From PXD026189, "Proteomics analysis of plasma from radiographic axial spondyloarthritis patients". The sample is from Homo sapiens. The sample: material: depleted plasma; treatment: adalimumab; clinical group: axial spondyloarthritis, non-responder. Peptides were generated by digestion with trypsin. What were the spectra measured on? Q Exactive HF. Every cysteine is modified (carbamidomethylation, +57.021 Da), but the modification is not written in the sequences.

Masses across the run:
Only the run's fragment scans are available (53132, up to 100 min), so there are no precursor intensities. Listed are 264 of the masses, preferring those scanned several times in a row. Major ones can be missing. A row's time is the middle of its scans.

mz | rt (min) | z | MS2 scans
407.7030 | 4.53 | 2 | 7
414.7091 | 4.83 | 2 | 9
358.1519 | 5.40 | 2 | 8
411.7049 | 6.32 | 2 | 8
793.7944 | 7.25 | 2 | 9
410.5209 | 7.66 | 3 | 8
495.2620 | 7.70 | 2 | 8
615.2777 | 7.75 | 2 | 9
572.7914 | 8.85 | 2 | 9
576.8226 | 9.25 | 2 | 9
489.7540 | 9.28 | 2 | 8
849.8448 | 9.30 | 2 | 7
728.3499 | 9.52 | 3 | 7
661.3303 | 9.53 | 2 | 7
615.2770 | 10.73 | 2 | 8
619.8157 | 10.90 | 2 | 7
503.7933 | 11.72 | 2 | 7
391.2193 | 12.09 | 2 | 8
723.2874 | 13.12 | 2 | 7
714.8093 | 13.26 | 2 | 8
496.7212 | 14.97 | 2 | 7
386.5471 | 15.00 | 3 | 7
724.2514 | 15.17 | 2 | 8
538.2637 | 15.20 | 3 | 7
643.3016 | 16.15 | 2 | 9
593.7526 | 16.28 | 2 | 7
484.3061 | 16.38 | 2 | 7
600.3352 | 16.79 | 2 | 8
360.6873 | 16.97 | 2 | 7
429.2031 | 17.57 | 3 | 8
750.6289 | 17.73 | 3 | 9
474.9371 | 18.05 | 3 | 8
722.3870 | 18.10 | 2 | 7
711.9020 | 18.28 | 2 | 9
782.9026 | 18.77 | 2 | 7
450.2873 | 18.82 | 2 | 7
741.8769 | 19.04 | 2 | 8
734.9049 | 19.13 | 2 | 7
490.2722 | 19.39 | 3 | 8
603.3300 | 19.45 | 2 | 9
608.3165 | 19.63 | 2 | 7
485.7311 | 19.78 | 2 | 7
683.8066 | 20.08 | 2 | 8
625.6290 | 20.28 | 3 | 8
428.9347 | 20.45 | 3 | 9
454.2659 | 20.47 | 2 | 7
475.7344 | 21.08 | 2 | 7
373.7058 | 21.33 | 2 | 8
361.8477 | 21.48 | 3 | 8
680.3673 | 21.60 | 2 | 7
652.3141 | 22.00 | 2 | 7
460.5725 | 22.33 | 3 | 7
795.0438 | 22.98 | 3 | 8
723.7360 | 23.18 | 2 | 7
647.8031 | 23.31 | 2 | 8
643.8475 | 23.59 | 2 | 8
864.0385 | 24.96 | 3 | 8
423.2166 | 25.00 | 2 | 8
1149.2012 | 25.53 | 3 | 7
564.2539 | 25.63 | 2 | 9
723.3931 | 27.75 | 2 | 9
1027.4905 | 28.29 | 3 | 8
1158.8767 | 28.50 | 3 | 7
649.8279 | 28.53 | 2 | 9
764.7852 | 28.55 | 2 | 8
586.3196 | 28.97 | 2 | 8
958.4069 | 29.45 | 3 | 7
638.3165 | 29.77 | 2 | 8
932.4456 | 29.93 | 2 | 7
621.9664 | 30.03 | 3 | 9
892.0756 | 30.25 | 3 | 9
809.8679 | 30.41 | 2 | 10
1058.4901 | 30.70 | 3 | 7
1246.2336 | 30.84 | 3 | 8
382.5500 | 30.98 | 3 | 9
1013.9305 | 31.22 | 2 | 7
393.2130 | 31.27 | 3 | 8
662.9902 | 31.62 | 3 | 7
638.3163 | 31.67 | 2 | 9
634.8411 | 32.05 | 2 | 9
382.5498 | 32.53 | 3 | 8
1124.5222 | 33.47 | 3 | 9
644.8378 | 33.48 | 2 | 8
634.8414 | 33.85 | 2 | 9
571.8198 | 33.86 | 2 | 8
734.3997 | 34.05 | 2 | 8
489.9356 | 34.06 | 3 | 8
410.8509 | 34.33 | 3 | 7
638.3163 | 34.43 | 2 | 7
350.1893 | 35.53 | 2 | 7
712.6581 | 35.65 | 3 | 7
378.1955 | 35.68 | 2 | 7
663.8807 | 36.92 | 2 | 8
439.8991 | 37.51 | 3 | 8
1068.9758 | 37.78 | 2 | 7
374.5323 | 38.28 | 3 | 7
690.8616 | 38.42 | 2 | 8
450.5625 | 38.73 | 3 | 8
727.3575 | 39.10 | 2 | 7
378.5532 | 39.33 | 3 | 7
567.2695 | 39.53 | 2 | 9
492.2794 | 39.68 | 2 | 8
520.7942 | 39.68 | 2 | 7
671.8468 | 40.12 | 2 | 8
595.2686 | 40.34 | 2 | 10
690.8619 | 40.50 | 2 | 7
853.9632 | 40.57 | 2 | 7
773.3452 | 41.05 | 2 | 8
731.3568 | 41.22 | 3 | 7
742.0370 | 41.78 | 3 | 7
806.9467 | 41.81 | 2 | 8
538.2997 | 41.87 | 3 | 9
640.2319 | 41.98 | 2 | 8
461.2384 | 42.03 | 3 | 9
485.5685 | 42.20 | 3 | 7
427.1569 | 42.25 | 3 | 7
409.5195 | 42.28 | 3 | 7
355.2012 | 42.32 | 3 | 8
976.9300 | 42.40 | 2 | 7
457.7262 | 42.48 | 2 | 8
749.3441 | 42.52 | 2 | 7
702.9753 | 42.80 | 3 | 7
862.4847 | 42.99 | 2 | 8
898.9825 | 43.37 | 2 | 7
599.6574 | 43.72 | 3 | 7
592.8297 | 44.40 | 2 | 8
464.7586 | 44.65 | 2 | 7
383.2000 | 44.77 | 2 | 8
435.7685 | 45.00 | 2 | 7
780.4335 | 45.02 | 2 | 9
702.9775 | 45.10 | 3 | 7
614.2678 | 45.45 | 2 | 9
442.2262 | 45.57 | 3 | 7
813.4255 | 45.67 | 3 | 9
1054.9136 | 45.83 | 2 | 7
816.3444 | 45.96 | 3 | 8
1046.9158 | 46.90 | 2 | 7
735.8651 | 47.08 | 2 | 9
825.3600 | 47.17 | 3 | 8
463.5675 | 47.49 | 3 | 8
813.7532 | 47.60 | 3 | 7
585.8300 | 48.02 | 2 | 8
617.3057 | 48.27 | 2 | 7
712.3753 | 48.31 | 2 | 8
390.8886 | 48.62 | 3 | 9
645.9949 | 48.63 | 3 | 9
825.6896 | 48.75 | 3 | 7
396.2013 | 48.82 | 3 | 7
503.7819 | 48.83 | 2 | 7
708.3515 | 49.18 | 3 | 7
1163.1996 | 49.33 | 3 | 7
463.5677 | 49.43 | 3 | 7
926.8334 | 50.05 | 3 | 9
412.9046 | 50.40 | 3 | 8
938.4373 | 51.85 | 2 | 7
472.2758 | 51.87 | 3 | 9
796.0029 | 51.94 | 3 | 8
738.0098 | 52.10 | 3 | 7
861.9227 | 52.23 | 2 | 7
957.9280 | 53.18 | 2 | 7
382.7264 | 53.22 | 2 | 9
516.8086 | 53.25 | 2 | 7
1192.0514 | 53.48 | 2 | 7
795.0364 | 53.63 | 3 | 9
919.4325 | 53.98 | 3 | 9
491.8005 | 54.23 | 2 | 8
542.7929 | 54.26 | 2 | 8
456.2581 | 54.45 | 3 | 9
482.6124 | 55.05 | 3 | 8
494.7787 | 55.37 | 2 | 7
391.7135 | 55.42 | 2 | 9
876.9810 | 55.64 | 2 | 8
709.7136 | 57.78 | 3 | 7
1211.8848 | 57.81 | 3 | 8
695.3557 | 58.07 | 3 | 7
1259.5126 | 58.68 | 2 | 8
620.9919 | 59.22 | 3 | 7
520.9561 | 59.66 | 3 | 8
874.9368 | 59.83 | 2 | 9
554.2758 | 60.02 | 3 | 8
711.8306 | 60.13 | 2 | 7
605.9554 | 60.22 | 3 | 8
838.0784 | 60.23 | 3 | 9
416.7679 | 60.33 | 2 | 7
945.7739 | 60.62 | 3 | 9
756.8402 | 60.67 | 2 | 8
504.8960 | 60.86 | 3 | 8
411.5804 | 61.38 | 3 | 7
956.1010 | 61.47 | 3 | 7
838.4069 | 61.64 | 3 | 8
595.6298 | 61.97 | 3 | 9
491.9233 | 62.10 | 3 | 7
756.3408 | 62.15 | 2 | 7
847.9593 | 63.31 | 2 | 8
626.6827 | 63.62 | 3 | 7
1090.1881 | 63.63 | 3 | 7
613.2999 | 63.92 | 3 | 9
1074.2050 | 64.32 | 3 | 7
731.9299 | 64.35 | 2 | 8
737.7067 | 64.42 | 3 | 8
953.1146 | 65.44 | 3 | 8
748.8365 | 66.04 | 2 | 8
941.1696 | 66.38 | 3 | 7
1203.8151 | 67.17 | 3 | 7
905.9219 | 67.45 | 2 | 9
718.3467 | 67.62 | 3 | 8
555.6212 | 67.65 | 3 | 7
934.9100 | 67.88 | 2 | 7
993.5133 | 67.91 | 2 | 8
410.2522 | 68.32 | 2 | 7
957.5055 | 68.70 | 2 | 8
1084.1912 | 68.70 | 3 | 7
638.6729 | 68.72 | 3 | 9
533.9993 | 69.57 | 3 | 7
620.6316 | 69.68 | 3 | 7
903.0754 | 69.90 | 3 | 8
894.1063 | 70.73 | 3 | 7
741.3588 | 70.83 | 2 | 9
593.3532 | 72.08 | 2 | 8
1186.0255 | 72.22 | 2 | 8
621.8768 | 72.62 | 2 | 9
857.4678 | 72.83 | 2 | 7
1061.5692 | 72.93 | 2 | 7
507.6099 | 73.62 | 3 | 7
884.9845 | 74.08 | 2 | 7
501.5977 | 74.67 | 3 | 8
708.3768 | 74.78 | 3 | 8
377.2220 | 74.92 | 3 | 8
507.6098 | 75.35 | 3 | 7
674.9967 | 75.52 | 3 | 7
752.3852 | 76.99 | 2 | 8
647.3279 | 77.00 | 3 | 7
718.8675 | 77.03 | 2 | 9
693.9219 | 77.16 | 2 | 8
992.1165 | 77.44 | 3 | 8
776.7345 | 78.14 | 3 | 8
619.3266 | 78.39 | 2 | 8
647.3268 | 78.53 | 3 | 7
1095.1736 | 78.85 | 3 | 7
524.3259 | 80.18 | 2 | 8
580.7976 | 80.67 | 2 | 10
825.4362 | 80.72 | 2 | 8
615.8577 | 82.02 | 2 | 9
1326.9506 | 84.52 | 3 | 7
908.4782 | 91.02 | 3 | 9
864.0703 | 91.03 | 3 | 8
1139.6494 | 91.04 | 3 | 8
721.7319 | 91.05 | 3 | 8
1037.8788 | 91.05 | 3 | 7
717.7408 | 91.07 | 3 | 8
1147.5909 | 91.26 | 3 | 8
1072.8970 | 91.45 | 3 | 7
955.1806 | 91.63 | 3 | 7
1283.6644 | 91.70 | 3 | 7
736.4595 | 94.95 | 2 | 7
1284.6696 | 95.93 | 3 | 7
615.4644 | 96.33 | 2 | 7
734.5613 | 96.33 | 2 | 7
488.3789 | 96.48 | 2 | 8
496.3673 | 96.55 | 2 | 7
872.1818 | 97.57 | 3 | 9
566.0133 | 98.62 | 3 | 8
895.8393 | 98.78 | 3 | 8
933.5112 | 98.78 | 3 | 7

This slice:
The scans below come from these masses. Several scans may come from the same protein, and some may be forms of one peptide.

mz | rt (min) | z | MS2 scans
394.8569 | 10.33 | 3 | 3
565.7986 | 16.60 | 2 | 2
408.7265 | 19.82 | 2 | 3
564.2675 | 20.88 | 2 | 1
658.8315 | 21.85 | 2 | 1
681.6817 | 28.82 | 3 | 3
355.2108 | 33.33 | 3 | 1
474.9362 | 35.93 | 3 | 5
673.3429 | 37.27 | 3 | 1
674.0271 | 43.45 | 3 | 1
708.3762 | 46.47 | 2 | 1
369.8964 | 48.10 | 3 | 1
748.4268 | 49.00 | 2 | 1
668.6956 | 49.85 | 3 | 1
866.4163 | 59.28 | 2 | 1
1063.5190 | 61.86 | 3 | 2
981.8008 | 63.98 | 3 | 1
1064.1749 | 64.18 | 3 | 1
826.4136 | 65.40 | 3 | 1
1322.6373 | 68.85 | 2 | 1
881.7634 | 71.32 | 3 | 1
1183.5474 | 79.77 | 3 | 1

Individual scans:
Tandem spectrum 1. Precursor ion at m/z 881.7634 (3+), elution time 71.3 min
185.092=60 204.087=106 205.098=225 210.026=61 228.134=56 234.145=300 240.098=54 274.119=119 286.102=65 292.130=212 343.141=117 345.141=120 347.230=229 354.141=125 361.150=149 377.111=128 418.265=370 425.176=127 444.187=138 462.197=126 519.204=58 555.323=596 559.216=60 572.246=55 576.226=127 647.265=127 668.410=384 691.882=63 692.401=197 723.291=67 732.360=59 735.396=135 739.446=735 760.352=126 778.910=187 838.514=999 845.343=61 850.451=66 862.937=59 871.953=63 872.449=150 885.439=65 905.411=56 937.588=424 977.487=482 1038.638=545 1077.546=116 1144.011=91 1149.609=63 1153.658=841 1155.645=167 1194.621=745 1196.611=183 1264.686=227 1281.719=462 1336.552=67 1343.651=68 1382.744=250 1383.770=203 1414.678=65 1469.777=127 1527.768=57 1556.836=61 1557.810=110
Proposed peptides: {"TDCLSLPSFEN[+0.9840]AIPMGEKKDVYK": "65%"}
Protein: Complement factor H (CFH, P08603), if the peptide is right
Assigned peaks: y10 1194.621, y17^2+ 977.487, b3 377.111, y19^2+ 1077.546, b12 1336.552, y15^2+ 885.439, b5-H2O 559.216

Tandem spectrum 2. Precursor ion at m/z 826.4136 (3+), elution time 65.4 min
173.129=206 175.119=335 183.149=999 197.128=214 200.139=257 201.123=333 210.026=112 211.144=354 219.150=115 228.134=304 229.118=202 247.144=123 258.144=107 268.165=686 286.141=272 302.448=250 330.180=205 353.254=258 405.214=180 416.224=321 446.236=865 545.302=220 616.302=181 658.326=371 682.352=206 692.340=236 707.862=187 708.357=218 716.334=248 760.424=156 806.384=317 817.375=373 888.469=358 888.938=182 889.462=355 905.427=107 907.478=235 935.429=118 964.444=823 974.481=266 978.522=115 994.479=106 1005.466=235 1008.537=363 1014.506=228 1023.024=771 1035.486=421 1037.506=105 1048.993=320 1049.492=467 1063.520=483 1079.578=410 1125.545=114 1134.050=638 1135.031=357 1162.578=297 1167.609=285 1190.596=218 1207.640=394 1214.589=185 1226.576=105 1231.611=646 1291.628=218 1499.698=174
Proposed peptides: {"[+26.0157]-ALGISPFHEHAEVVFTANDSGPR": "85%"}
Protein: Transthyretin (TTR, P02766)
Assigned peaks: a2 183.149, y9 964.444, b3 268.165, y21^2+ 1134.050, y10 1063.520, y19^2+ isotope 1049.492, y8 817.375, b12^2+ 658.326, b2 211.144, y1 175.119, internal-IS 201.123, y4 416.224, y19^2+ 1048.993, y15-NH3^2+ 806.384, y11 1162.578, y7 716.334, y18^2+ 1005.466, y12 1291.628, y22^2+ 1190.596, internal-IS-CO 173.129, internal-EV 229.118, b13^2+ 707.862, y14 1499.698, internal-VF 247.144, b9 978.522, internal-VF-CO 219.150, y21-NH3^2+ 1125.545, internal-GIS 258.144

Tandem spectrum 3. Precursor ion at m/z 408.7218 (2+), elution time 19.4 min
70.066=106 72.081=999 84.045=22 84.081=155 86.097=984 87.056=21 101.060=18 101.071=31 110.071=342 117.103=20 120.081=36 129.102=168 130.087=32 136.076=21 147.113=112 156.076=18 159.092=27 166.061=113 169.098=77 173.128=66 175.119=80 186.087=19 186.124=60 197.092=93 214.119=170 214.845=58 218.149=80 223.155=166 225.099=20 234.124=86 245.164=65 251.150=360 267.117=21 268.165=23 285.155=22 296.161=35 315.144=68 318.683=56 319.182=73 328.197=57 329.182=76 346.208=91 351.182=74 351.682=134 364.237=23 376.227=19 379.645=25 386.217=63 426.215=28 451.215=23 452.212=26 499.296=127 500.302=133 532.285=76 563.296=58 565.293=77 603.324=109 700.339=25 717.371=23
Proposed peptides: {"VNAWQAK": "99%"}
Protein: Coagulation factor V (F5, P12259)
Assigned peaks: imm V 72.081, b2 214.119, y1-H2O 129.102, imm K-NH3 84.081, y1 147.113, y5 603.324, b2-NH3 197.092, y3 346.208, y2 218.149, y4 532.285, y3-NH3 329.182, a2 186.124, y3-H2O 328.197, y1-NH3 130.087, imm Q 101.071, imm W 159.092, y6-NH3 700.339, y6 717.371, b3 285.155, imm Q-NH3 84.045, imm N 87.056

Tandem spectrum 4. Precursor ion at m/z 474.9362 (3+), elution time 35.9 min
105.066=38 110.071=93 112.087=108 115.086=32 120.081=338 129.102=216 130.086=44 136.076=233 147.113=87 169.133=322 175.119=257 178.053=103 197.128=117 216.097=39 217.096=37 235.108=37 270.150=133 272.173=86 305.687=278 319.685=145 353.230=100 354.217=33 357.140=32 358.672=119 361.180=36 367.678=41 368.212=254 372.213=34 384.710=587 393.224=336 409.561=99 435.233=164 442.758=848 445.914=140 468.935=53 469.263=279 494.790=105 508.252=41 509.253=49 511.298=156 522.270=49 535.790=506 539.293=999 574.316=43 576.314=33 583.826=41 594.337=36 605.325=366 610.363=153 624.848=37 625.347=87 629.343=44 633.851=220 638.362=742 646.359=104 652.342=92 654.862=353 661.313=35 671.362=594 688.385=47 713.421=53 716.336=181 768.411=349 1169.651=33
Proposed peptides: unknown

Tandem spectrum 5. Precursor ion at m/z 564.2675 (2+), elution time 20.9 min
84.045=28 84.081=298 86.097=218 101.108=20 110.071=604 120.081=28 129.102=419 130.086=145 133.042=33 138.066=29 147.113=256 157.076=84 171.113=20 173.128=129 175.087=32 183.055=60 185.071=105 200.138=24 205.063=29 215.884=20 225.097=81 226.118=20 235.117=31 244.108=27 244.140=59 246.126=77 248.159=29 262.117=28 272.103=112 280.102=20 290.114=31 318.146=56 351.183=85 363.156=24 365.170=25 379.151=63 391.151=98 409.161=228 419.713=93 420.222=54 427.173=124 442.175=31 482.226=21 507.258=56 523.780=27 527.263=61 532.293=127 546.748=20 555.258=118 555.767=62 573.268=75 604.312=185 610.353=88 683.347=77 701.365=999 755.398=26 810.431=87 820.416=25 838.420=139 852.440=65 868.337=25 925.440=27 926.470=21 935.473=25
Proposed peptides: {"W[+15.9949]SHPPSCIK": "90%"}
Protein: Complement factor H (CFH, P08603)
Assigned peaks: y6 701.365, imm H 110.071, y1-H2O 129.102, imm K-NH3 84.081, y1 147.113, b3-H2O 409.161, imm L/I 86.097, y5 604.312, y1-NH3 130.086, y7 838.420, b3 427.173, parent-H2O^2+ 555.258, b2-H2O 272.103, y7^2+ 419.713, y6^2+ 351.183, internal-SH 225.097, y6-H2O 683.347, y4 507.258, y3 420.222, imm C(cam) 133.042, a1 175.087, b2 290.114, internal-PPSC 442.175, internal-HP 235.117, a2 262.117, y8 925.440, b7 868.337, y7-H2O 820.416, imm K 101.108

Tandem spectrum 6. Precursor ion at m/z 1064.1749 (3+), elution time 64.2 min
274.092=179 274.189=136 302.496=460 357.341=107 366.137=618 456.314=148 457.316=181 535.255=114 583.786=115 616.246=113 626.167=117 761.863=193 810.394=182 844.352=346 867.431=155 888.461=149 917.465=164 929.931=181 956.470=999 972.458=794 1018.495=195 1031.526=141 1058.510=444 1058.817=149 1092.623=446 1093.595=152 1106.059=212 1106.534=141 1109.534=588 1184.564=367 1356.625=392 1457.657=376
Proposed peptides: {"RPSCDIDKPPPNIELTGN[+0.9840]GYNELTGQFR selected as M+1": "85%"}
Protein: Complement component C7 (C7, P10643)
Assigned peaks: b8 972.458, y20^2+ 1109.534, y12 1356.625, y13 1457.657, y10 1184.564, b7 844.352, b14^2+ 810.394, b16^2+ 917.465, b10^2+ 583.786, b9^2+ 535.255, b5 616.246

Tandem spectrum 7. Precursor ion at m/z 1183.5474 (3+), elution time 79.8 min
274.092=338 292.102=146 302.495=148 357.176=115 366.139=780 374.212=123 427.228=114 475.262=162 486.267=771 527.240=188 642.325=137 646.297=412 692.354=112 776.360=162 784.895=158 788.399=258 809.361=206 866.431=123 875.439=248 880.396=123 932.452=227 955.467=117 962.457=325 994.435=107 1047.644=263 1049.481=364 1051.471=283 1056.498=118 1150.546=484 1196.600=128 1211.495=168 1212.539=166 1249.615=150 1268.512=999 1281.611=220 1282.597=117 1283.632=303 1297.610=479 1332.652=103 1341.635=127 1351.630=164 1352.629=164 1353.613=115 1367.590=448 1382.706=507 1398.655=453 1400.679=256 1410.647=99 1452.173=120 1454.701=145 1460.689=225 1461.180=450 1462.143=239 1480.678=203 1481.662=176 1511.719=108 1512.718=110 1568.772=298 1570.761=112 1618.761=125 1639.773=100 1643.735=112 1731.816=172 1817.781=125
Proposed peptides: {"TPNAVVGH[+15.9949]YTQVVWYSSYLVGCGNAYCPNQK": "40%", "TP[+15.9949]NAVVGHYTQVVWYSSYLVGCGNAYCPNQK": "30%"}
The peaks do not settle the modification site.
Protein: Cysteine-rich secretory protein 3 (CRISP3, P54108), if the peptide is right
Assigned peaks (best match): y11 1268.512, y4 486.267, b13 1382.706, y22^2+ 1297.610, y12 1367.590, y5 646.297, b12 1283.632, b14 1568.772, y9 1051.471, y6 809.361, y13 1480.678, b15 1731.816, y10 1211.495, b14^2+ 784.895, b22^2+ 1249.615, b12^2+ 642.325, y28^2+ 1618.761, y16 1817.781, y7 880.396, b15^2+ 866.431, b26^2+ 1452.173, b10 1056.498, b9 955.467, y14 1643.735, y8 994.435

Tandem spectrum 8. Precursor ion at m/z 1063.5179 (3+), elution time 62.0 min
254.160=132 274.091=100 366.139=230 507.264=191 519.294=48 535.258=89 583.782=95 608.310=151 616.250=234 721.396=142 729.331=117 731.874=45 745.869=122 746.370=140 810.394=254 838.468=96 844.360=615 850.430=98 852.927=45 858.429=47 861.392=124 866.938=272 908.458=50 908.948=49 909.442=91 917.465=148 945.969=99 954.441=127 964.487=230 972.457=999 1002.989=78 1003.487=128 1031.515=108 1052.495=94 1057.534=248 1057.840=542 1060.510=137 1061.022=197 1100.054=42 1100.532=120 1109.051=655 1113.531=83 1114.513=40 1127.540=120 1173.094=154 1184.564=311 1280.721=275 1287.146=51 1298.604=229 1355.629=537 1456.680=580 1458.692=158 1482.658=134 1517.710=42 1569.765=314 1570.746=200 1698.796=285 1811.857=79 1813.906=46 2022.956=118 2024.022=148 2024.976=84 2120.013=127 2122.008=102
Proposed peptides: {"RPSCDIDKPPPNIELTGNGYNELTGQFR": "99%"}
Protein: Complement component C7 (C7, P10643)
Assigned peaks: b8 972.457, y20^2+ 1109.051, b7 844.360, y13 1456.680, parent-NH3^3+ 1057.840, y12 1355.629, y14 1569.765, y10 1184.564, y15 1698.796, b15^2+ 866.938, b14^2+ 810.394, b5 616.250, y8 964.487, y11 1298.604, y4 507.264, y21^2+ 1173.094, y5 608.310, b16^2+ 917.465, y6 721.396, b13^2+ isotope 746.370, y19^2+ 1060.510, b2 254.160, y18-NH3^2+ 1003.487, y19 2120.013, b8-H2O 954.441, b13^2+ 745.869, y20-NH3^2+ 1100.532, y9 1127.540, y18 2022.956, b6 729.331, b19^2+ 1031.515, b17^2+ 945.969, y7 850.430, b10^2+ 583.782, b9-NH3 1052.495, b16-NH3^2+ isotope 909.442, b9^2+ 535.258, y16 1811.857, b18^2+ 1002.989, y23^2+ 1287.146, b16-H2O^2+ 908.458, b16-NH3^2+ 908.948, b15-NH3^2+ 858.429, y20-H2O^2+ 1100.054

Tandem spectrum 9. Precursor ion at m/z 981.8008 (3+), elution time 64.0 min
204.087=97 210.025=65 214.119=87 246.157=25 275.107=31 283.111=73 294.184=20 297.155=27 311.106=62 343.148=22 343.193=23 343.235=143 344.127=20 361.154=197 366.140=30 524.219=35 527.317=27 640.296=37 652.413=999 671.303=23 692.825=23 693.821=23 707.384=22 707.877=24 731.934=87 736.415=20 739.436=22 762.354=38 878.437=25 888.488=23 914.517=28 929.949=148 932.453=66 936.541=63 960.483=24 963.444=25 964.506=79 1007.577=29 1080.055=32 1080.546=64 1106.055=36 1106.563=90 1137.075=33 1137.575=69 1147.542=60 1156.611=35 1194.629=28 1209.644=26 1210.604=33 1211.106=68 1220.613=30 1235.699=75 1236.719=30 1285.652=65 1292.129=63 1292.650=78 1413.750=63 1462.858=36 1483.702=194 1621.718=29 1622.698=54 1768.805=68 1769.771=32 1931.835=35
Proposed peptides: {"NVM[+15.9949]YFNGNSDASTIKENQFDPPIVAR": "90%"}
Protein: Coagulation factor V (F5, P12259)
Assigned peaks: y6 652.413, b3 361.154, internal-TIK 343.235, b2 214.119, internal-M[+15.9949]Y-CO 283.111, y21^2+ isotope 1137.575, y22^2+ isotope 1211.106, y11 1285.652, y12 1413.750, y23^2+ 1292.129, internal-M[+15.9949]Y 311.106, b4 524.219, y10 1156.611, y22^2+ 1210.604, y21^2+ 1137.075, y20^2+ 1080.055, b16-H2O 1769.771, y8 914.517, b3-CH4SO 297.155, y2 246.157, b3-H2O 343.148, y12^2+ 707.384, b3-NH3 344.127

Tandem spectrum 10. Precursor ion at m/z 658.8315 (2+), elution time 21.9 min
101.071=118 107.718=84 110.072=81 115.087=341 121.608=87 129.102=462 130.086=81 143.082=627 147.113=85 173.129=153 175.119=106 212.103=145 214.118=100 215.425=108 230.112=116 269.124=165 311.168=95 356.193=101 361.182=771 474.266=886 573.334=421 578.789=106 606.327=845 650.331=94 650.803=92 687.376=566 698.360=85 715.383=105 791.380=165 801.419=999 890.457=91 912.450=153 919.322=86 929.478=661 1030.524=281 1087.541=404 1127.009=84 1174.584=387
Proposed peptides: {"AASGTQNNVLRGE": "99%"}
Protein: Complement component C7 (C7, P10643)
Assigned peaks: y7 801.419, y4 474.266, y3 361.182, y8 929.478, b2 143.082, y6 687.376, y5 573.334, y10 1087.541, y11 1174.584, a2 115.087, y9 1030.524, b4-H2O 269.124, y8-NH3 912.450, b3-H2O 212.103, imm Q 101.071, b3 230.112, y11-H2O^2+ 578.789, internal-NV 214.118

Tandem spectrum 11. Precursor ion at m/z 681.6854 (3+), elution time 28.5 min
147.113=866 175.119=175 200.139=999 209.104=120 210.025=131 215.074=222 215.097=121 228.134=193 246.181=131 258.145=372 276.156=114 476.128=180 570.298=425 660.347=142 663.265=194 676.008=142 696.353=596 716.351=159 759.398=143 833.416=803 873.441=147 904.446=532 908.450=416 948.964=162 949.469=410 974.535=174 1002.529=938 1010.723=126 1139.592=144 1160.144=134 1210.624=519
Proposed peptides: {"NLASRPYSLHAHGLSYEK": "90%"}
Protein: Coagulation factor V (F5, P12259)
Assigned peaks: a2 200.139, b9 1002.529, y1 147.113, y7 833.416, y6 696.353, y8 904.446, b11 1210.624, b10^2+ 570.298, y16^2+ 908.450, y2-H2O 258.145, b2 228.134, a9 974.535, b17^2+ 948.964, b10 1139.592, b14^2+ 759.398, parent-NH3^3+ 676.008, internal-HA 209.104, y2 276.156

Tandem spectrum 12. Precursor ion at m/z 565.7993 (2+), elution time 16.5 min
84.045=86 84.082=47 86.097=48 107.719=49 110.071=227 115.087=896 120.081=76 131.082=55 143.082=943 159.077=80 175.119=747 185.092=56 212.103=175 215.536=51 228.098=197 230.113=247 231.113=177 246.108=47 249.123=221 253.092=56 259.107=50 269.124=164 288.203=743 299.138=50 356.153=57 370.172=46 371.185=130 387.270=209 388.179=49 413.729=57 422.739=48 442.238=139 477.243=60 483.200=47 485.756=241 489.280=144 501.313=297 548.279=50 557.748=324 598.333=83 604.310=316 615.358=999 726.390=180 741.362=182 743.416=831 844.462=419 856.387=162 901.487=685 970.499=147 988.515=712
Compared with scan 10, this peptide measures about 186.06 Da lighter. The peaks in common include scan 10's b2 and b3. Moved by the same mass: scan 10's y3 to 175.119 (y1 here), y4 to 288.203 (y2 here), y5 to 387.270 (y3 here), y6 to 501.313 (y4 here), y7 to 615.358 (y5 here).
Proposed peptides: {"AASGTQNNVLR": "99%"}
Protein: Complement component C7 (C7, P10643)
Assigned peaks: y5 615.358, b2 143.082, a2 115.087, y6 743.416, y1 175.119, y2 288.203, y9 988.515, y8 901.487, y7 844.462, y4 501.313, b3 230.113, y9-H2O^2+ 485.756, y3 387.270, internal-SGT-H2O 228.098, y6-NH3 726.390, b3-H2O 212.103, b4-H2O 269.124, y9-H2O 970.499, y8-H2O^2+ 442.238, imm Q-NH3 84.045, y5-NH3 598.333, internal-AS 159.077, y7-H2O^2+ 413.729, internal-AS-CO 131.082, b5 388.179, imm L/I 86.097, y7^2+ 422.739, internal-SGT 246.108, b5-H2O 370.172

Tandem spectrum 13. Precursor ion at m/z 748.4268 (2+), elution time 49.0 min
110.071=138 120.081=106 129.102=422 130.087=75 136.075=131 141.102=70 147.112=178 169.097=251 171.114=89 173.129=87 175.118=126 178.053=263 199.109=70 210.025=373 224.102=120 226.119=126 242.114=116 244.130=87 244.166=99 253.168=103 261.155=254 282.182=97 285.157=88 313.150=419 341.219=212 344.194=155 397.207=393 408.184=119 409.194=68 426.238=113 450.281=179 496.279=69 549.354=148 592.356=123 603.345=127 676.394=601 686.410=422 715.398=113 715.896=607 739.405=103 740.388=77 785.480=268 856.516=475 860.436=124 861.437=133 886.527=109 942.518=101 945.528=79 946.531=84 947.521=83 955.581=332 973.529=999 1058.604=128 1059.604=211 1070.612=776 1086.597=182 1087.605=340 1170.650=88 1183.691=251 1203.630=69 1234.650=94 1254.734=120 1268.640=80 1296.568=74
Proposed peptides: {"GSPAIN[+0.9840]VAVHVFRK": "99%"}
Protein: Transthyretin (TTR, P02766)
Assigned peaks: y9 1070.612, y12^2+ 676.394, y7 856.516, y1-H2O 129.102, y5 686.410, b4 313.150, internal-PAIN[+0.9840] 397.207, y8 955.581, y6 785.480, y10 1183.691, y3 450.281, y1 147.112, y4 549.354, imm H 110.071, y10^2+ 592.356, b3-H2O 224.102, y11 1254.734, b3 242.114, b5 426.238, imm F 120.081, parent-H2O^2+ 739.405, internal-PAI 282.182, a4 285.157, y1-NH3 130.087, internal-PAIN[+0.9840]V 496.279

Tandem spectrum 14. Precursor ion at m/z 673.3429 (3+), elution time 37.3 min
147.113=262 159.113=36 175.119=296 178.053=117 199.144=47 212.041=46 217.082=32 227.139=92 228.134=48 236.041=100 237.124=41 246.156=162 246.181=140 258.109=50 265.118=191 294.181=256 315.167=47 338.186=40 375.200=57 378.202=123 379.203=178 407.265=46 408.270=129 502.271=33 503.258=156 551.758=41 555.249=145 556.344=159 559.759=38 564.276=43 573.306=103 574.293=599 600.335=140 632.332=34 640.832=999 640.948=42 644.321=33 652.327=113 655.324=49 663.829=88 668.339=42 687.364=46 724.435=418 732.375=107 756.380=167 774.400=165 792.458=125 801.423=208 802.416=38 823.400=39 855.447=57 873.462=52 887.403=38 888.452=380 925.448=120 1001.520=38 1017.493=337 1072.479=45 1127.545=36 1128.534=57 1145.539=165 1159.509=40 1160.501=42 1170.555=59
Proposed peptides: {"TAKDALSSVQESQVAQQ[+0.9840]AR": "95%"}
Protein: Apolipoprotein C-III (APOC3, P02656)
Assigned peaks: y5 574.293, y8 888.452, y9 1017.493, y1 175.119, y7 801.423, b8-H2O 756.380, b8 774.400, y10 1145.539, y2 246.156, y4 503.258, b6 600.335, b9-H2O 855.447, y3 375.200, y10-NH3 1128.534, b9 873.462, internal-AKD 315.167, b7 687.364, y10-H2O^2+ 564.276, b10 1001.520, y10-H2O 1127.545

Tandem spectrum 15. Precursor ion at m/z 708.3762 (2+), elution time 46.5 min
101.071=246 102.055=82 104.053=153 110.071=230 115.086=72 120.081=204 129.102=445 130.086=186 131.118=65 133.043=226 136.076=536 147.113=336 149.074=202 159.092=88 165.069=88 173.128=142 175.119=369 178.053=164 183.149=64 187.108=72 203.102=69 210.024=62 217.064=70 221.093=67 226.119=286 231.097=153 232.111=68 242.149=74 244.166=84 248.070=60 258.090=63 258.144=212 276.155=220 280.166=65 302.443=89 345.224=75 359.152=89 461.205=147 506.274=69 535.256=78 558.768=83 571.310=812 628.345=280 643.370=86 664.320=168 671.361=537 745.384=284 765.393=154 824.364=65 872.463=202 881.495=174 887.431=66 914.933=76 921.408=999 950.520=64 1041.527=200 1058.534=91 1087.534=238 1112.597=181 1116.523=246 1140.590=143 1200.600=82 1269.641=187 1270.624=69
Proposed peptides: {"RWQSIPLCVEK": "99%"}
Protein: Complement factor H (CFH, P08603)
Assigned peaks: b5 671.361, y1-H2O 129.102, y1 147.113, y6 745.384, imm Q 101.071, imm C(cam) 133.043, y2 276.155, y2-H2O 258.144, b8 1041.527, b10 1269.641, y1-NH3 130.086, a9 1112.597, b7 881.495, b9 1140.590, imm W 159.092, a5 643.370, imm E 102.055, y4 535.256

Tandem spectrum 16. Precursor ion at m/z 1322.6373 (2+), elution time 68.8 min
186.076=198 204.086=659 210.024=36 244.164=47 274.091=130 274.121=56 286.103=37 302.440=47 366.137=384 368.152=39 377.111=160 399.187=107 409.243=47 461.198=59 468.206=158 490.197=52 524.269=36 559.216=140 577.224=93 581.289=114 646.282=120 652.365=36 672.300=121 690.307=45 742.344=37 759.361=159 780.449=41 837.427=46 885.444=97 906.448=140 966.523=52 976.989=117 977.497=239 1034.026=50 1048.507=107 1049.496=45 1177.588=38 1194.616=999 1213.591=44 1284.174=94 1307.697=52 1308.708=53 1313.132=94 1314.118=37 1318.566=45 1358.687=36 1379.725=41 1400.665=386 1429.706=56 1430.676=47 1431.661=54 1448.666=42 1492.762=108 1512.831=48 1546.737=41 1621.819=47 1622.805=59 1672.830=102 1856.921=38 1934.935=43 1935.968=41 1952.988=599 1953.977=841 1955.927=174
Proposed peptides: {"TDCLSLPSFENAIPMGEKKDVYK selected as M+2": "85%", "TDCLSLPSFEN[+0.9840]AIPMGEKKDVYK selected as M+1": "5%"}
Deamidation and a 13C precursor both add about 1 Da.
Protein: Complement factor H (CFH, P08603)
Assigned peaks (best match): y10 1194.616, y17 isotope 1953.977, y17 1952.988, y17^2+ isotope 977.497, b3 377.111, b5-H2O 559.216, b6-H2O 672.300, internal-PSFENA 646.282, y17^2+ 976.989, y13 1492.762, parent-NH3^2+ 1313.132, b5 577.224, internal-PSFE 461.198, b13-NH3 1431.661, y11 isotope 1308.708, y11 1307.697, b4 490.197, y8 966.523, y3 409.243, b13-H2O 1430.676, y14 1621.819, b12-NH3 1318.566, b6 690.307, y21^2+ 1213.591, y17-H2O 1934.935, b13 1448.666, y6 780.449, y17-NH3 1935.968, y10-NH3 1177.588, y5 652.365, y4 524.269

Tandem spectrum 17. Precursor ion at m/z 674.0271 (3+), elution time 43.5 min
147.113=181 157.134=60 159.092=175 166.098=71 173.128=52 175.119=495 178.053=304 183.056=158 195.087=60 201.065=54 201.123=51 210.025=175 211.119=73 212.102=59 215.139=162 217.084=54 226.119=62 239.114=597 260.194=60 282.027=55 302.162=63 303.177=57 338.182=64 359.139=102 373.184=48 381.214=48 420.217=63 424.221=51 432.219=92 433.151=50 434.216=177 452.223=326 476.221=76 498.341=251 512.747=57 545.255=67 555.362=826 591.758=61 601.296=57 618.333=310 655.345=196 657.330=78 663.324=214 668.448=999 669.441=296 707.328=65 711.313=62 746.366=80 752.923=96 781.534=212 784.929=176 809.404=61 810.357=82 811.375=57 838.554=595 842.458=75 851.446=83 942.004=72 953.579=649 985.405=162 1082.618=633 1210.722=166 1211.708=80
Proposed peptides: {"HTVNPNM[+15.9949]KEDGILGPIIR": "99%"}
Protein: Coagulation factor V (F5, P12259)
Assigned peaks: y6 668.448, y5 555.362, y9 953.579, y10 1082.618, b2 239.114, y8 838.554, y1 175.119, b4 452.223, y4 498.341, b6 663.324, y7 781.534, b4-H2O 434.216, y14^2+ 784.929, y11 1210.722, internal-PNM[+15.9949] 359.139, b7 810.357, a2 211.119, y17^2+ 942.004, b3 338.182, b10^2+ 591.758, internal-NP 212.102, internal-TV-CO 173.128, internal-TV 201.123

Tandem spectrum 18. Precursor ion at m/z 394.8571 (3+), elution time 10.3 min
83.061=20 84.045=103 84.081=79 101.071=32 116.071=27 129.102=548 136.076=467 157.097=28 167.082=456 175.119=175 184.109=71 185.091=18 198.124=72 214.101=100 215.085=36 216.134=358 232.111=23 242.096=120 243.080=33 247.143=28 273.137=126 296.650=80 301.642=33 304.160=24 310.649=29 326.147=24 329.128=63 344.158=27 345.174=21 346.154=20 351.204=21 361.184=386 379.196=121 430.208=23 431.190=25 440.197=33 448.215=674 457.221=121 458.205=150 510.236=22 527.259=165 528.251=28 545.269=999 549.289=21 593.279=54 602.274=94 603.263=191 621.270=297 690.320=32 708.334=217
Proposed peptides: {"QMSKYPSGER": "99%"}
Protein: Complement factor H (CFH, P08603) (or a close relative)
Assigned peaks: y5 545.269, y4 448.215, imm Y 136.076, internal-PS-H2O 167.082, y3 361.184, internal-SK 216.134, b5-NH3 621.270, y6 708.334, y1 175.119, y5-H2O 527.259, b4-NH3 458.205, y5^2+ 273.137, internal-SKY 379.196, b4-H2O 457.221, b2-H2O 242.096, imm E-H2O 84.045, imm K-NH3 84.081, internal-SK-H2O 198.124, b3-H2O 329.128, b2-NH3 243.080, a1 101.071, y6-H2O 690.320, b5-H2O^2+ 310.649, internal-PS-CO 157.097, y3-NH3 344.158, y4-NH3 431.190, y2 304.160, y4-H2O 430.208, a2 232.111, internal-MSKY 510.236, y6-NH3^2+ 346.154, internal-PS 185.091

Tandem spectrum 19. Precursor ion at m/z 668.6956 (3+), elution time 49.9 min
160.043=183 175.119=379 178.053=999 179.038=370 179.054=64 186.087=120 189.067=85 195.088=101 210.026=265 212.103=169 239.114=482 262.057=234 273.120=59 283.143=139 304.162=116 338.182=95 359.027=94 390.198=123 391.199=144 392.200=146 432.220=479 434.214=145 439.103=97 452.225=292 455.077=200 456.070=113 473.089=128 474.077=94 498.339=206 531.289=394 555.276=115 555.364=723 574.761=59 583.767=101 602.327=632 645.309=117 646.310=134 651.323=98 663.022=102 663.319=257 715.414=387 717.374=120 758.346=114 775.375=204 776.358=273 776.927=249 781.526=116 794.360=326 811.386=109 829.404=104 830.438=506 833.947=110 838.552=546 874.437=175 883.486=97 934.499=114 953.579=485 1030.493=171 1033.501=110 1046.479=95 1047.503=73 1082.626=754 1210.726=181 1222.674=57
Relative to scan 17, this peptide measures about 15.99 Da lighter. The peaks in common include scan 17's y1, y4, y5, y7, y8, y9, y10 and y11. Moved by the same mass, divided by the ion's charge: that scan's b7 to 794.360, b10^2+ to 583.767, y14^2+ to 776.927.
Proposed peptides: {"HTVNPNMKEDGILGPIIR": "99%"}
Protein: Coagulation factor V (F5, P12259)
Assigned peaks: y10 1082.626, y5 555.364, y8 838.552, y9 953.579, b2 239.114, y1 175.119, b7 794.360, b4 452.225, b7-H2O 776.358, b6 663.319, y14^2+ 776.927, y4 498.339, y11 1210.726, internal-NP 212.103, b4-H2O 434.214, b6-H2O 645.309, y7 781.526, b9-H2O 1033.501, y15^2+ 833.947, parent-NH3^3+ 663.022, b10^2+ 583.767, y16^2+ 883.486, b3 338.182, b10-H2O^2+ 574.761

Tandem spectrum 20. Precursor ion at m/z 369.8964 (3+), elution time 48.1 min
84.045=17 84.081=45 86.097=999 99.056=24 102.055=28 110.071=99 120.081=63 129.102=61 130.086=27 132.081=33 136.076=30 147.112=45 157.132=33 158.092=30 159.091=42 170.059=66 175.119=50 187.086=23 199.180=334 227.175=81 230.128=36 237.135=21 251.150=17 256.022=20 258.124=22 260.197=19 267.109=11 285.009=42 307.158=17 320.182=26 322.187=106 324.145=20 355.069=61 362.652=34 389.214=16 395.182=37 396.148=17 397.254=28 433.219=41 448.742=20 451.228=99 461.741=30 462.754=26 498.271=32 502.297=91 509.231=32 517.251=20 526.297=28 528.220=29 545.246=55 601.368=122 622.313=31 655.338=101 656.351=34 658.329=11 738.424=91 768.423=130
Proposed peptides: {"LIILEEHLK": "99%"}
Protein: Complement factor H (CFH, P08603)
Assigned peaks: imm L/I 86.097, a2 199.180, y6 768.423, y5 655.338, imm H 110.071, b2 227.175, y1-H2O 129.102, imm K-NH3 84.081, y1 147.112, internal-LEEH 509.231, y4 526.297, y3 397.254, imm E 102.055, y1-NH3 130.086, y2 260.197, internal-EEH 396.148, imm E-H2O 84.045, internal-HL 251.150, internal-EH 267.109

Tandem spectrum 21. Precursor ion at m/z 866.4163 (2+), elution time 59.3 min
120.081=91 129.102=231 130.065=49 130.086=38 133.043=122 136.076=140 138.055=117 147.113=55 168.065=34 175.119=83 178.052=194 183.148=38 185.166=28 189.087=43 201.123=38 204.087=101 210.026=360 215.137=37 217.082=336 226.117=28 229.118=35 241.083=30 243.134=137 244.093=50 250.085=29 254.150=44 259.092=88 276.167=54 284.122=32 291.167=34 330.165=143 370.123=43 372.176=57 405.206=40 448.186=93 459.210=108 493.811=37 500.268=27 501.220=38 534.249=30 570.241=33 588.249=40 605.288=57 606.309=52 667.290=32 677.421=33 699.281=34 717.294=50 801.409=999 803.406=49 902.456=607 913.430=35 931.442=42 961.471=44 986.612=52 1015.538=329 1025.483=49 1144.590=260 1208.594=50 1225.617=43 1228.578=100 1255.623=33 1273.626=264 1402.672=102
Proposed peptides: {"SELEEQ[+0.9840]LTPVAEETR": "99%"}
Protein: Apolipoprotein E (APOE, P02649)
Assigned peaks: y7 801.409, y8 902.456, b2 217.082, y9 1015.538, y11 1273.626, y10 1144.590, b3 330.165, internal-EL 243.134, b4 459.210, y12 1402.672, internal-EE 259.092, y1 175.119, internal-ELE 372.176, y5 605.288, y2 276.167, b6 717.294, a2 189.087, y3 405.206, b5 588.249, internal-ELEE 501.220, internal-LT 215.137, b8-H2O 913.430, b6-H2O 699.281, y11-H2O 1255.623, b5-H2O 570.241, y4 534.249, internal-EE-H2O 241.083

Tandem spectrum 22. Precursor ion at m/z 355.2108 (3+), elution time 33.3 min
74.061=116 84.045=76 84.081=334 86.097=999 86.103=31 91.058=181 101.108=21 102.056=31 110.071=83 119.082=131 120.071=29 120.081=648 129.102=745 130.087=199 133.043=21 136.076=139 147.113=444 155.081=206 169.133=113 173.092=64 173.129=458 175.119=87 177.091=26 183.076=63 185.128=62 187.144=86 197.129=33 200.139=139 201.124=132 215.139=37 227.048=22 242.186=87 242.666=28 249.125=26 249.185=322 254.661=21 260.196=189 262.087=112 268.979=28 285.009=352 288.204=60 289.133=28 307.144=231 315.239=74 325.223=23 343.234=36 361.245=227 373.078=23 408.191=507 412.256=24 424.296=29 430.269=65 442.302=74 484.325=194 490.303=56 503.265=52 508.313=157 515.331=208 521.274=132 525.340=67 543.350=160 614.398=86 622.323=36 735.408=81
Proposed peptides: {"SLKLTLTCK": "99%"}
Protein: Cysteine-rich secretory protein 3 (CRISP3, P54108)
Assigned peaks: imm L/I 86.097, y1-H2O 129.102, y3 408.191, a2 173.129, y1 147.113, imm K-NH3 84.081, y2 307.144, y1-NH3 130.087, b5 543.350, b2 201.124, y4 521.274, y1^2+ 74.061, y6 735.408, b4 442.302, b5-H2O 525.340, y4-H2O 503.265, internal-KLT 343.234, y5 622.323, b4-H2O 424.296, y2-H2O 289.133, internal-KLT-H2O 325.223, imm K 101.108, imm C(cam) 133.043

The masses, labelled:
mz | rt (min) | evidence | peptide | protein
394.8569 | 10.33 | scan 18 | QMSKYPSGER | CFH (or a close relative)
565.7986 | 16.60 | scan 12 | AASGTQNNVLR | C7
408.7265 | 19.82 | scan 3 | VNAWQAK | F5
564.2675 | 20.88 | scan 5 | W[+15.9949]SHPPSCIK | CFH
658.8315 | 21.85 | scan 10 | AASGTQNNVLRGE | C7
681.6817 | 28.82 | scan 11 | NLASRPYSLHAHGLSYEK | F5
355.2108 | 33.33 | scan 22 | SLKLTLTCK | CRISP3
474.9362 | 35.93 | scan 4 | not assigned | -
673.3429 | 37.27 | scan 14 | TAKDALSSVQESQVAQQ[+0.9840]AR | APOC3
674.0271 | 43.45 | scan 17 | HTVNPNM[+15.9949]KEDGILGPIIR | F5
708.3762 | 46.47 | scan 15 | RWQSIPLCVEK | CFH
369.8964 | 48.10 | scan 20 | LIILEEHLK | CFH
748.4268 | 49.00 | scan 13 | GSPAIN[+0.9840]VAVHVFRK | TTR
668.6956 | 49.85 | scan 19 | HTVNPNMKEDGILGPIIR | F5
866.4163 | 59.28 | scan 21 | SELEEQ[+0.9840]LTPVAEETR | APOE
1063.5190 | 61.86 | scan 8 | RPSCDIDKPPPNIELTGNGYNELTGQFR | C7
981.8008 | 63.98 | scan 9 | NVM[+15.9949]YFNGNSDASTIKENQFDPPIVAR | F5
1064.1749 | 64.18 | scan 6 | RPSCDIDKPPPNIELTGN[+0.9840]GYNELTGQFR selected as M+1 | C7
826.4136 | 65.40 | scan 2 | [+26.0157]-ALGISPFHEHAEVVFTANDSGPR | TTR
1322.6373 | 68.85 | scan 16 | TDCLSLPSFENAIPMGEKKDVYK selected as M+2 | CFH
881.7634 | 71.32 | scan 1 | TDCLSLPSFEN[+0.9840]AIPMGEKKDVYK (uncertain) | CFH, if the peptide is right
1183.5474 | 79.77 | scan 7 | TPNAVVGH[+15.9949]YTQVVWYSSYLVGCGNAYCPNQK (only a guess) | CRISP3, if the peptide is right

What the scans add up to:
- Scans 2 and 13: 2 peptides of Transthyretin (TTR, P02766). These scans cover residues 42-55 and 101-123 of its 147 residues.
- Scans 3, 9, 11, 17 and 19: 4 peptides of Coagulation factor V (F5, P12259). These scans cover residues 407-424, 1662-1679, 2014-2039 and 2109-2115 of its 2224 residues.
- Scans 5, 15, 16, 18 and 20: 5 peptides of Complement factor H (CFH, P08603). These scans cover residues 758-766, 857-867, 978-1009 and 1063-1072 of its 1231 residues. 1 of the peptides could also come from a close relative. Scan 1 may belong here too.
- Scans 6, 8, 10 and 12: 3 peptides of Complement component C7 (C7, P10643). These scans cover residues 125-152 and 362-374 of its 843 residues.